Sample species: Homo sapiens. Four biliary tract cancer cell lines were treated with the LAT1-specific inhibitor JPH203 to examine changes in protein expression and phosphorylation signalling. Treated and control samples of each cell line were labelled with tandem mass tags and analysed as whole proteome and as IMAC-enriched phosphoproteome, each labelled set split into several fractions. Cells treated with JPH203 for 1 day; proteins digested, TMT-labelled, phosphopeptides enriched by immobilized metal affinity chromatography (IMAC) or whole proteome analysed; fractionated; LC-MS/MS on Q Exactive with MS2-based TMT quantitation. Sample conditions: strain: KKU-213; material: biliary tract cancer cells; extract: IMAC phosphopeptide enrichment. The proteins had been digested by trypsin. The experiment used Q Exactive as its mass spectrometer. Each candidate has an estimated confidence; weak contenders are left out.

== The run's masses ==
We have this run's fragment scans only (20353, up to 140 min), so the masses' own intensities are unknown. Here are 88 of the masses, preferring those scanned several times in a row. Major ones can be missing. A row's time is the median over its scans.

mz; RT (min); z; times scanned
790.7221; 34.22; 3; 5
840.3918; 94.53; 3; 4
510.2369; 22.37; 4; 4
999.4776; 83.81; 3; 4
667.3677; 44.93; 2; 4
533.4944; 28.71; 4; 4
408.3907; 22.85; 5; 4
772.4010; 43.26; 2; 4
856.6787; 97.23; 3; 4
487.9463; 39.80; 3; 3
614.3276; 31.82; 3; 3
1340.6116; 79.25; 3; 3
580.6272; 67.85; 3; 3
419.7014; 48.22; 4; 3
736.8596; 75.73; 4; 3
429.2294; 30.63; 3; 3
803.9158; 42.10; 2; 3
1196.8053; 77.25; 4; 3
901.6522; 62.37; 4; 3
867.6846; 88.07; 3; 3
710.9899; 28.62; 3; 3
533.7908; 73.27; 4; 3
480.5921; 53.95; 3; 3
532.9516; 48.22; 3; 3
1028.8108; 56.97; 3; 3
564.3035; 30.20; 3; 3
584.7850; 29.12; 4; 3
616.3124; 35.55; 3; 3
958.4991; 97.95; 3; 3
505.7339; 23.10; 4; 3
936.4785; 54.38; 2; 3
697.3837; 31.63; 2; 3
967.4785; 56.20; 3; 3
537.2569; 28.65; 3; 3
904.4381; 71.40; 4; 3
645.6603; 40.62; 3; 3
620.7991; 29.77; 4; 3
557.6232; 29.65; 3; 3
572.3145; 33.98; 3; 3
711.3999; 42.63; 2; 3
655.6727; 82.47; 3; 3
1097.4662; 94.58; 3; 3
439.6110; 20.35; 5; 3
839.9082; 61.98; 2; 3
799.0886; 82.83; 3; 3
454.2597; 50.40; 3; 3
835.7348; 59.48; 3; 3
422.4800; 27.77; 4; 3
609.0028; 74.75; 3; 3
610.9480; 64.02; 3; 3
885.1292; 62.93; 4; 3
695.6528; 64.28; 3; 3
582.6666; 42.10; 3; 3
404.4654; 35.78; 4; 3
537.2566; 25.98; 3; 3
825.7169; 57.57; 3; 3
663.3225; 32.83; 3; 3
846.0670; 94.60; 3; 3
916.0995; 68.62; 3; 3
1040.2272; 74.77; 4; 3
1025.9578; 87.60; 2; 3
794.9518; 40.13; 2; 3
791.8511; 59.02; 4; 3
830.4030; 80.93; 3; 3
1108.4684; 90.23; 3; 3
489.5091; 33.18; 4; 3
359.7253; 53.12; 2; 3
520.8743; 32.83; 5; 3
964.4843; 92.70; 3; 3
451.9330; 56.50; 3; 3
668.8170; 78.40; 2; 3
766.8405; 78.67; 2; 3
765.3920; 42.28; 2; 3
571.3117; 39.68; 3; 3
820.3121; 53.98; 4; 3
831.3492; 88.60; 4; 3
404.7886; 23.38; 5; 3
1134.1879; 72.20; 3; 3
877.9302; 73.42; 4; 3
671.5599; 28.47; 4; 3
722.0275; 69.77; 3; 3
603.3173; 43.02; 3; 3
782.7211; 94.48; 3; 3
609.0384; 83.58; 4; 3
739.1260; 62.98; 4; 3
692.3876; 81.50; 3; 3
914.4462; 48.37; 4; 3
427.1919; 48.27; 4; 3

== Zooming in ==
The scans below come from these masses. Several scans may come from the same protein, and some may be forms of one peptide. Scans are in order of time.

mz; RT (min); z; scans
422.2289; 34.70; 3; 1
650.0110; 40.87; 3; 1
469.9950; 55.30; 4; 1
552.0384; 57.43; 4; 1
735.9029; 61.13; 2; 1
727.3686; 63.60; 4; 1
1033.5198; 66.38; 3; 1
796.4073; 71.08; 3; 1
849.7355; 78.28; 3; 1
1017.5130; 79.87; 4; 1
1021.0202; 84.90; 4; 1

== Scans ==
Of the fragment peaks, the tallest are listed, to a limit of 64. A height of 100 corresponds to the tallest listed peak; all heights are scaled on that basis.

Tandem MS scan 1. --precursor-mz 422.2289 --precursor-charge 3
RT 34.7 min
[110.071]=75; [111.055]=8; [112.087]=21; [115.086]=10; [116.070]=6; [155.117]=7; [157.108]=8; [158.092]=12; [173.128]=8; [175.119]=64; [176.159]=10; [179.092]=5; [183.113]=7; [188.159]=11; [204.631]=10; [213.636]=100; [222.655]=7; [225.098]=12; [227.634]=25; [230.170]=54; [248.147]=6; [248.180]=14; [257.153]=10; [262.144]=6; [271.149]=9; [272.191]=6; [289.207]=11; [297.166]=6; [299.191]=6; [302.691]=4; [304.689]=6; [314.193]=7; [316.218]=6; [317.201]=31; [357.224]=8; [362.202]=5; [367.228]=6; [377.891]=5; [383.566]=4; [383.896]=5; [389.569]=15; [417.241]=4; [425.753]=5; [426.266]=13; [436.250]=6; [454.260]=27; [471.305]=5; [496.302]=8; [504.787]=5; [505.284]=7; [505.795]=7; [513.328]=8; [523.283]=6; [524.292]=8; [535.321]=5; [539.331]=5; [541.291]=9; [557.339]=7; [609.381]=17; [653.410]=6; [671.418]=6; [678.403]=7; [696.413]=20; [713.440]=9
Peptide call: (tmt)-SHSLS(ph)IRR - 95%
Source protein: WD repeat-containing protein 37 (WDR37, Q9Y2I8)
Fragment annotation:
ion	m/z
immonium H	110.071
immonium R-NH3	112.087
y1-H2O	157.108
y1-NH3	158.092
y1	175.119
y3 2+	222.655
internal HS	225.098
b2 2+	227.634
cleaved tag	230.170
b3-H2O 2+	262.144
b3 2+	271.149
a1	289.207
y2-NH3	314.193
b1	317.201
y6-H3PO4 2+	357.224
b5-H3PO4 2+	362.202
precursor-H3PO4 3+	389.569
y7-H3PO4 2+	425.753
a2	426.266
b2-H2O	436.250
b2	454.260
y4-H3PO4	513.328
b3-H2O	523.283
b3	541.291
y6-H3PO4	713.440

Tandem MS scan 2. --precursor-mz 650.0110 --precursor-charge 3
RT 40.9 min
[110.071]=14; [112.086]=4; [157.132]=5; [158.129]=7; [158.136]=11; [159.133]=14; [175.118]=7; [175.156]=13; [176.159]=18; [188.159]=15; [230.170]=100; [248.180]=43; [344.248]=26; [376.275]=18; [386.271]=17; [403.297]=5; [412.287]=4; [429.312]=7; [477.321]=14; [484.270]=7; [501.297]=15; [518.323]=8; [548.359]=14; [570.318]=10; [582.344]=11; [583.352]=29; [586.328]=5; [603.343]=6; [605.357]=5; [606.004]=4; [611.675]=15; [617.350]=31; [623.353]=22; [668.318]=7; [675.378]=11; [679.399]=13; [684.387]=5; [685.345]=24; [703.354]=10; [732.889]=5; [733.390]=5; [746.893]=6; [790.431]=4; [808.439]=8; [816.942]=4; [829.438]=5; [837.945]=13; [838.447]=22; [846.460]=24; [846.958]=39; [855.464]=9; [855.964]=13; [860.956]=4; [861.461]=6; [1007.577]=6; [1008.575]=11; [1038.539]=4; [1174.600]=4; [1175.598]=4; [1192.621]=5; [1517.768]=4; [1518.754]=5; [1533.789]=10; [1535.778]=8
Peptide call: (tmt)-RDS(ph)DK(tmt)EMATK(tmt) - 99%
Source protein: A-kinase anchor protein 12 (AKAP12, Q02952)
Fragment annotation:
ion	m/z
immonium R-NH3	112.086
cleaved tag	230.170
y1	376.275
b1	386.271
y2	477.321
b2-NH3	484.270
b2	501.297
y3	548.359
b3-H3PO4	570.318
y6 2+	583.352
b6-H3PO4 2+	586.328
precursor-H3PO4 3+	617.350
y8-H3PO4 2+	675.378
y4	679.399
b4-H3PO4	685.345
y9-H3PO4 2+	732.889
y9-H3PO4 2+ M+1	733.390
y5-H2O	790.431
y5	808.439

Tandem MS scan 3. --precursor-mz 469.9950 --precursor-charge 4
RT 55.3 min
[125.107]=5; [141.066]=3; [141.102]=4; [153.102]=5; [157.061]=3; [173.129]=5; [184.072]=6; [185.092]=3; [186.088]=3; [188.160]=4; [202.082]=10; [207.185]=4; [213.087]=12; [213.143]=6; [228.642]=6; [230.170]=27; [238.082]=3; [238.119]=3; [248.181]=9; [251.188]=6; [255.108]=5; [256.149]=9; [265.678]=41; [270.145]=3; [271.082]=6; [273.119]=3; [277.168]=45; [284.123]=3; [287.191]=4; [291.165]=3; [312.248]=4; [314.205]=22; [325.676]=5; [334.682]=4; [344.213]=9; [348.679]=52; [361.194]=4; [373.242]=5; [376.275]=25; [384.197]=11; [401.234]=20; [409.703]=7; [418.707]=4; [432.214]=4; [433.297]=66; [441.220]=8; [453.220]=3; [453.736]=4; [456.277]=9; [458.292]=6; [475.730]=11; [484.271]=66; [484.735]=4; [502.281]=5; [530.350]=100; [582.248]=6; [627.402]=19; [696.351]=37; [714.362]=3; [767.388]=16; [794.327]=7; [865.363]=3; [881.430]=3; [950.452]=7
Peptide call: (tmt)-GGGT(ph)PDANSLAPPGK(tmt) - 99%
Source protein: Pygopus homolog 2 (PYGO2, Q9BRQ0)
Fragment annotation:
ion	m/z
internal NS-H2O	184.072
internal PD-CO	185.092
internal AN	186.088
internal NS	202.082
internal PD	213.087
cleaved tag	230.170
internal ANS-H2O	255.108
y3 2+	265.678
internal ANS	273.119
internal PDA	284.123
b1	287.191
y4 2+	314.205
b2	344.213
a3	373.242
y1	376.275
b3	401.234
y2	433.297
b4-H3PO4	484.271
y3	530.350
b4	582.248
y4	627.402
b6-H3PO4	696.351
b6	794.327
b7	865.363
b8-H3PO4	881.430

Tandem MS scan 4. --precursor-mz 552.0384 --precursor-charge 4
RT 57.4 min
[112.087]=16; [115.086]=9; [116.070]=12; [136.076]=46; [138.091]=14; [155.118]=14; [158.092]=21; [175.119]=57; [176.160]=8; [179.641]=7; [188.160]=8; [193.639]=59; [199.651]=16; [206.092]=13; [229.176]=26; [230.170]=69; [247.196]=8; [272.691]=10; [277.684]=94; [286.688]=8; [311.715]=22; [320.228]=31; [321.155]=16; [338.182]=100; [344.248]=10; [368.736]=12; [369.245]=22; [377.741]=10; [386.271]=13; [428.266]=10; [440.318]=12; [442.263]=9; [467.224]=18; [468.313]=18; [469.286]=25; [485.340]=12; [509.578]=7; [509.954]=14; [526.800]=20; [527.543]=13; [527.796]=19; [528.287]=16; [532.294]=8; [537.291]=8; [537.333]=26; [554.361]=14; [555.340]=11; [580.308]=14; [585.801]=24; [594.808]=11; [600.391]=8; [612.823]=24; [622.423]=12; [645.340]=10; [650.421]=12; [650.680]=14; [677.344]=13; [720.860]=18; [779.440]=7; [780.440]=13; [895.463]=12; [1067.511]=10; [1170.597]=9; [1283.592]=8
Peptide call: (tmt)-RVS(ph)ISEGDDK(tmt)IEYR - 90%; else (tmt)-RVSIS(ph)EGDDK(tmt)IEYR - 10%
Localization is not certain.
Source protein: rRNA 2'-O-methyltransferase fibrillarin (FBL, P22087)
Fragment annotation (best match):
ion	m/z
immonium R-NH3	112.087
immonium Y	136.076
y1-NH3	158.092
y1	175.119
b1 2+	193.639
cleaved tag	230.170
b3-H3PO4 2+	277.684
y2-NH3	321.155
y2	338.182
b5-H3PO4 2+	377.741
b1	386.271
b6-H3PO4 2+	442.263
y3	467.224
b2-NH3	468.313
y5 2+	469.286
b2	485.340
y6 2+	526.800
precursor-H3PO4 4+	527.543
precursor-H3PO4 4+ M+1	527.796
b8-H3PO4 2+	528.287
b3-H3PO4	554.361
y4	580.308
b9-H3PO4 2+	585.801
internal K(tmt)IE	600.391
y8 2+	612.823
internal GDDK(tmt)	645.340
y9 2+	677.344
y10 2+	720.860
b9-H3PO4	1170.597

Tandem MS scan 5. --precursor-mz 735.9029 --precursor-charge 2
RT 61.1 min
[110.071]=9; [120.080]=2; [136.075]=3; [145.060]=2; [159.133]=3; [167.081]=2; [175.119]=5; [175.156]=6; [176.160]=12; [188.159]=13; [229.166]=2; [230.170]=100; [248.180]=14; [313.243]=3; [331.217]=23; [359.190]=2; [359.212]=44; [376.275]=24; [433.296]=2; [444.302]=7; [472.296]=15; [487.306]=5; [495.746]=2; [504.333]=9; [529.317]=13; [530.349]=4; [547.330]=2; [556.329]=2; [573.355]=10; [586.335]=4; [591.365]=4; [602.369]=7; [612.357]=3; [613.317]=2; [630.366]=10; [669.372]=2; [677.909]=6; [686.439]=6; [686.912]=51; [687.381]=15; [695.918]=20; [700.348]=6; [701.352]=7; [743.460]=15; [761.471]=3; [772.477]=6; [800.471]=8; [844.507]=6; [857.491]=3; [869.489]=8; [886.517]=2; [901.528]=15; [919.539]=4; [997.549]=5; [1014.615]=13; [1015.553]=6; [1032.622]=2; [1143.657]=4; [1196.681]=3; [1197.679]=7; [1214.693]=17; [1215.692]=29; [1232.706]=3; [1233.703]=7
Peptide call: (tmt)-ELGTGLS(ph)QK(tmt) - 99%
Source protein: DNA topoisomerase 2-binding protein 1 (TOPBP1, Q92547)
Fragment annotation:
ion	m/z
cleaved tag	230.170
a1	331.217
b1	359.212
y1	376.275
a2	444.302
b2	472.296
y2-NH3	487.306
y2	504.333
b3	529.317
y3-H3PO4	573.355
a4	602.369
b4-H2O	612.357
b4	630.366
b5-H2O	669.372
y4-H3PO4	686.439
precursor-H3PO4 2+	686.912
b5	687.381
y5-H3PO4	743.460
a6	772.477
b6	800.471
y6-H3PO4	844.507
b7-H3PO4	869.489
y7-H3PO4	901.528
b8-H3PO4	997.549
y8-H3PO4	1014.615

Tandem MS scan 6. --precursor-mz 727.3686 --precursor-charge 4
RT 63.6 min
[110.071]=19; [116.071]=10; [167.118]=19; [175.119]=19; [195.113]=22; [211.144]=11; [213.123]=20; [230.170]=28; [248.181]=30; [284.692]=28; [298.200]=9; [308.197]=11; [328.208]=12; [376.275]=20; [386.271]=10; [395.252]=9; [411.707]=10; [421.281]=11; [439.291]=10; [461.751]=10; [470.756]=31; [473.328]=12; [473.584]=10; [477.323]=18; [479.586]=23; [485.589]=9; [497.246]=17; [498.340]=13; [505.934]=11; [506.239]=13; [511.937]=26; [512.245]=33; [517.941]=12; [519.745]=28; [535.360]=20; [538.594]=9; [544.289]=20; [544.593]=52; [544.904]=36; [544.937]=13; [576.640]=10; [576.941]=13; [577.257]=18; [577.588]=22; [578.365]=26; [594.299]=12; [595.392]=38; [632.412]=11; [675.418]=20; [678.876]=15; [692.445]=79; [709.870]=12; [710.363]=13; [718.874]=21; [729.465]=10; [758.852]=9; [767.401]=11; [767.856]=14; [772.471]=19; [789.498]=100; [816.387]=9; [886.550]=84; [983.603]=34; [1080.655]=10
Peptide call: (tmt)-RLS(ph)SS(ph)ESPQRDPPPPPPPPPLLR - 45%; else (tmt)-RLS(ph)SSES(ph)PQRDPPPPPPPPPLLR - 20%; else (tmt)-RLS(ph)S(ph)SESPQRDPPPPPPPPPLLR - 15%; else (tmt)-RLSS(ph)S(ph)ESPQRDPPPPPPPPPLLR - 10%
Localization is not certain.
Source protein: Testis-specific Y-encoded-like protein 2 (TSPYL2, Q9H2G4)
Fragment annotation (best match):
ion	m/z
internal PP-CO	167.118
y1	175.119
internal PP	195.113
internal PL	211.144
cleaved tag	230.170
b3-H3PO4 2+	284.692
y5 2+	298.200
internal PPL	308.197
b4-H3PO4 2+	328.208
b1	386.271
y7 2+	395.252
b5-H3PO4 2+	411.707
internal PPLL	421.281
internal PQRD	497.246
y4	498.340
b7-H3PO4 2+	519.745
b11 3+	544.904
b12 3+	577.257
b12 3+ M+1	577.588
y5-NH3	578.365
internal PQRDP	594.299
y5	595.392
y6-NH3	675.418
y6	692.445
b11-H3PO4 2+	767.856
y7-NH3	772.471
y7	789.498
b12-H3PO4 2+	816.387
y8	886.550
y9	983.603
y10	1080.655

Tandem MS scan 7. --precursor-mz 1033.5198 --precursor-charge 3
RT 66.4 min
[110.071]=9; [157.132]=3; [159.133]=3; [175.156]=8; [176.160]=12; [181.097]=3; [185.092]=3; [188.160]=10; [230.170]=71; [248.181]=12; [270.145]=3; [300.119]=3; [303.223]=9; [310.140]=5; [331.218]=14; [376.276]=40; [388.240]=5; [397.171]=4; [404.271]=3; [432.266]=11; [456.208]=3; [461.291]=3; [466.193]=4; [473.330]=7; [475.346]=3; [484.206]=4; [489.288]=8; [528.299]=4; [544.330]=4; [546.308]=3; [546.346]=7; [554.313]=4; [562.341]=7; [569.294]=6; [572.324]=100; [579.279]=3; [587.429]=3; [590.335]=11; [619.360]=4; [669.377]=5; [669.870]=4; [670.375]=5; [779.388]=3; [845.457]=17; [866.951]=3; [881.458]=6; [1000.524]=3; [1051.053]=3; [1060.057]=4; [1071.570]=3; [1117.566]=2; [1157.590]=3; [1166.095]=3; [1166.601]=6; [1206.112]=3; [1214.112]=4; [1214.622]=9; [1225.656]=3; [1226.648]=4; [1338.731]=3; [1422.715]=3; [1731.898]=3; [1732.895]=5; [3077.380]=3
Peptide call: (tmt)-TTGT(ph)PPDSSLVTYELHSRPEQDK(tmt) with an M+2 precursor - 65%; else (tmt)-TTGTPPDS(ph)SLVTYELHSRPEQDK(tmt) with an M+2 precursor - 20%; else (tmt)-TTGTPPDSS(ph)LVTYELHSRPEQDK(tmt) with an M+2 precursor - 10%
Localization is not certain.
Source protein: Dynactin subunit 2 (DCTN2, Q13561)
Fragment annotation (best match):
ion	m/z
immonium H	110.071
cleaved tag	230.170
internal PDS	300.119
a1	303.223
internal PPD	310.140
b1	331.218
y1	376.276
internal PPDS	397.171
a2	404.271
b2	432.266
a3	461.291
internal PPDSS	484.206
b3	489.288
b4-H3PO4	572.324
y3	619.360
b5-H3PO4	669.377
y9 2+	669.870
y9 2+ M+1	670.375
y5	845.457
b7-H3PO4	881.458
y7-NH3	1071.570
y19 2+	1214.112
y19 2+ M+1	1214.622
y8	1225.656
y8 M+1	1226.648
y9	1338.731
y12	1731.898
y12 M+1	1732.895

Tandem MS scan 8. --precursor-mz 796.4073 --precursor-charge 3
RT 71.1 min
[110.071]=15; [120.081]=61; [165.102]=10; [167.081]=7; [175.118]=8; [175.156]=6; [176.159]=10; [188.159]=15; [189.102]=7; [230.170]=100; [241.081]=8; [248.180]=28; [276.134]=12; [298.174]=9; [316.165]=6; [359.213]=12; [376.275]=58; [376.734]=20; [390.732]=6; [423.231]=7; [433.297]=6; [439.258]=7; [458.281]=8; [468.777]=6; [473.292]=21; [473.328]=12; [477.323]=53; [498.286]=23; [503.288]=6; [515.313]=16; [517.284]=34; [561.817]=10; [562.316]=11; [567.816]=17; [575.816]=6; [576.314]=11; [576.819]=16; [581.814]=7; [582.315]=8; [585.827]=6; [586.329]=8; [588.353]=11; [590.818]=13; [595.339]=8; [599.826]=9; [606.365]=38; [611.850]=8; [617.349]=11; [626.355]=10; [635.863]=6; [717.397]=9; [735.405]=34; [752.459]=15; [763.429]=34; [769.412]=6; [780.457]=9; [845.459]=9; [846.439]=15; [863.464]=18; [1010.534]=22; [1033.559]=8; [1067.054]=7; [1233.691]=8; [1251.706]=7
Peptide call: (tmt)-ERPPAPSS(ph)FVFQEETK(tmt) - 65%; else (tmt)-ERPPAPS(ph)SFVFQEETK(tmt) - 30%
Localization is not certain.
Source protein: A-kinase anchor protein 12 (AKAP12, Q02952)
Fragment annotation (best match):
ion	m/z
immonium F	120.081
cleaved tag	230.170
internal FQ	276.134
b3-NH3 2+	298.174
b1	359.213
y1	376.275
b5 2+	390.732
y5-H2O 2+	423.231
b6 2+	439.258
y2	477.323
b2-NH3	498.286
b2	515.313
b8-H3PO4 2+	517.284
y3-H2O	588.353
b9-H3PO4 2+	590.818
b3-NH3	595.339
y3	606.365
y4-H2O	717.397
y4	735.405
a5	752.459
b5-NH3	763.429
b5	780.457
y5-H2O	845.459
y5-NH3	846.439
y5	863.464
y6	1010.534
b8-H3PO4	1033.559

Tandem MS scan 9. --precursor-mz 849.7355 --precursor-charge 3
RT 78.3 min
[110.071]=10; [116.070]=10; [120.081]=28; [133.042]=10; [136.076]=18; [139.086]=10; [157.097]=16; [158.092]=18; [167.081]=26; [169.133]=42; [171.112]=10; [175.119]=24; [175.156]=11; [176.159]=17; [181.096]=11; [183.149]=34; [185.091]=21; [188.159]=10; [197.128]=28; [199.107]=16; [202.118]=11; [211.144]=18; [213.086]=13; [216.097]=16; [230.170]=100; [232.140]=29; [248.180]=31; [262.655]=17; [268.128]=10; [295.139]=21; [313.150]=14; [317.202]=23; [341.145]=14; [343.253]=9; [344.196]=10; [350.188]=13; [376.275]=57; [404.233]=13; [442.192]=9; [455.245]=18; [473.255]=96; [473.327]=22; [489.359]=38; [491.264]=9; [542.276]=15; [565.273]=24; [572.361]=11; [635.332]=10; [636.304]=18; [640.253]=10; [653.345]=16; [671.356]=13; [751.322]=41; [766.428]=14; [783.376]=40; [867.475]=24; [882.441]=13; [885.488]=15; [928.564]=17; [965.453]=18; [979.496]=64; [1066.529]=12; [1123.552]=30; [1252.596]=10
Peptide call: (tmt)-SSS(ph)PTLTPSQEGSPVFAGFEGR - 70%; else (tmt)-SSSPT(ph)LTPSQEGSPVFAGFEGR - 20%
Localization is not certain.
Source protein: MSL complex subunit 3B (MSL3B, P0C860)
Fragment annotation (best match):
ion	m/z
immonium F	120.081
y1-NH3	158.092
y1	175.119
y3 2+	181.096
cleaved tag	230.170
y2	232.140
internal PSQ-H2O	295.139
internal PSQ	313.150
b1	317.202
internal PVF	344.196
b2	404.233
internal PSQE	442.192
b3-H3PO4	473.255
y5	565.273
y6	636.304
b5-H3PO4	671.356
b5-H2O	751.322
y7	783.376
y8	882.441
b7-H3PO4	885.488
b7-H2O	965.453
y9	979.496
y10	1066.529
y11	1123.552
y12	1252.596

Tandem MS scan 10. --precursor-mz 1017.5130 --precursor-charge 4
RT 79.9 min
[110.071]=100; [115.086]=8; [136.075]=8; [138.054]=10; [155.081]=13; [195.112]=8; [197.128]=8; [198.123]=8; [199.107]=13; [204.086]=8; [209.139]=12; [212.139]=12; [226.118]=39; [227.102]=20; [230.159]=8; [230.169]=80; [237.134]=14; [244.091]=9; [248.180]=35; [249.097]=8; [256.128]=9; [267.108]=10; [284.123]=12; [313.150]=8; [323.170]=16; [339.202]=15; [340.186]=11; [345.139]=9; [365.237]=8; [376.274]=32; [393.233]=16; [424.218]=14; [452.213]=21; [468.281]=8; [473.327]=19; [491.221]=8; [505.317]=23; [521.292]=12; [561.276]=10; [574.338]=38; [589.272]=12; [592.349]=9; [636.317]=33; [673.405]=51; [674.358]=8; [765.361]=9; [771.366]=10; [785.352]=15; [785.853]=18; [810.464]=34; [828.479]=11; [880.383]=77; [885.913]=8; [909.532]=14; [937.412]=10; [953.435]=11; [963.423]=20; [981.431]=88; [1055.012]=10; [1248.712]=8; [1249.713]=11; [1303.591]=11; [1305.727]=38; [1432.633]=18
Peptide call: (tmt)-YQDEDTPPQEHISPQITNEVIGPELVHVS(ph)EK(tmt) - 90%
Source protein: Disks large homolog 1 (DLG1, Q12959)
Fragment annotation:
ion	m/z
immonium H	110.071
immonium Y	136.075
internal GP	155.081
internal PP	195.112
internal PQ-CO	198.123
internal TP	199.107
internal VH-CO	209.139
internal PQ	226.118
internal PE	227.102
cleaved tag	230.169
internal VH	237.134
internal QD	244.091
internal EH-H2O	249.097
internal EH	267.108
internal GPE	284.123
internal SPQ	313.150
internal PPQ	323.170
internal PQI	339.202
internal PEL	340.186
internal TNE	345.139
a1	365.237
y1	376.274
b1	393.233
internal TPPQ	424.218
internal PPQE	452.213
y2	505.317
b2	521.292
y3-H3PO4	574.338
internal PPQEH	589.272
b3	636.317
y4-H3PO4	673.405
b4	765.361
b11 2+	785.352
b11 2+ M+1	785.853
y5-H3PO4	810.464
b5	880.383
y6-H3PO4	909.532
a6	953.435
b6-H2O	963.423
b6	981.431
y9-H3PO4	1248.712
y9-H3PO4 M+1	1249.713
b9	1303.591
y10-H3PO4	1305.727
b10	1432.633

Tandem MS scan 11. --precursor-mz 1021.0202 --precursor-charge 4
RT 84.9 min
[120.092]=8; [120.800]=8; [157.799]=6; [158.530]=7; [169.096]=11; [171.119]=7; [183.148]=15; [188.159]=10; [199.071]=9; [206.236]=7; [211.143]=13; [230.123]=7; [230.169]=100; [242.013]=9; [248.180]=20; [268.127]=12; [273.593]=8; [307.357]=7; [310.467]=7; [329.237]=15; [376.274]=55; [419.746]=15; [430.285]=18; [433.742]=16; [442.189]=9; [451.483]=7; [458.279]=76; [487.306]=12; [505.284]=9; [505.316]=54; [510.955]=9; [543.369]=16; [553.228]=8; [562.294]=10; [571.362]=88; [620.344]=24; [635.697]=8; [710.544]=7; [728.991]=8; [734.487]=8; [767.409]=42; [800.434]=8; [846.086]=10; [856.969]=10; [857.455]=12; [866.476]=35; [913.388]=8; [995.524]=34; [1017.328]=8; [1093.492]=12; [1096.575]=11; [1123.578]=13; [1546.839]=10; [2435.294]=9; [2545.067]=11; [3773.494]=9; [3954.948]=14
Peptide call: (tmt)-VELPS(ph)EEQVSGSQGPSEEK(tmt)PAPLATEVFDEK(tmt) - 90%
Source protein: A-kinase anchor protein 12 (AKAP12, Q02952)
Fragment annotation:
ion	m/z
internal PA	169.096
internal LP-CO	183.148
internal LP	211.143
cleaved tag	230.169
b1	329.237
y1	376.274
a2	430.285
y5 2+	433.742
b2	458.279
y2-H2O	487.306
y2	505.316
a3	543.369
b3	571.362
y3	620.344
y4	767.409
internal PSEEK(tmt)	800.434
y5	866.476
y6	995.524
b7	1093.492
y7	1096.575
b8-H3PO4	1123.578

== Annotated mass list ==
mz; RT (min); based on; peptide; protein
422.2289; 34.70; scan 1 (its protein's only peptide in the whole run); (tmt)-SHSLS(ph)IRR; WDR37 (rests on one peptide)
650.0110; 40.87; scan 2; (tmt)-RDS(ph)DK(tmt)EMATK(tmt); AKAP12
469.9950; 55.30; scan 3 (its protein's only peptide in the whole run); (tmt)-GGGT(ph)PDANSLAPPGK(tmt); PYGO2 (rests on one peptide)
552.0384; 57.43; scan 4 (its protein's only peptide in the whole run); (tmt)-RVS(ph)ISEGDDK(tmt)IEYR (site uncertain); FBL (rests on one peptide)
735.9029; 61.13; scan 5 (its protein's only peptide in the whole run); (tmt)-ELGTGLS(ph)QK(tmt); TOPBP1 (rests on one peptide)
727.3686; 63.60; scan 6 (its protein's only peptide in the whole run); (tmt)-RLS(ph)SS(ph)ESPQRDPPPPPPPPPLLR (site uncertain); TSPYL2 (rests on one peptide)
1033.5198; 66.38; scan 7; (tmt)-TTGT(ph)PPDSSLVTYELHSRPEQDK(tmt) with an M+2 precursor (site uncertain); DCTN2
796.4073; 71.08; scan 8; (tmt)-ERPPAPSS(ph)FVFQEETK(tmt) (site uncertain); AKAP12
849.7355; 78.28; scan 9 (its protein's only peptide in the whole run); (tmt)-SSS(ph)PTLTPSQEGSPVFAGFEGR (site uncertain); MSL3B (rests on one peptide)
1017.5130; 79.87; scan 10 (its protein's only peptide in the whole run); (tmt)-YQDEDTPPQEHISPQITNEVIGPELVHVS(ph)EK(tmt); DLG1 (rests on one peptide)
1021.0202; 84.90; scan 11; (tmt)-VELPS(ph)EEQVSGSQGPSEEK(tmt)PAPLATEVFDEK(tmt); AKAP12

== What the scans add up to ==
- Scans 2, 8 and 11: 3 peptides of A-kinase anchor protein 12 (AKAP12, Q02952). These scans cover residues 118-127, 377-407 and 1219-1234 of its 1782 residues.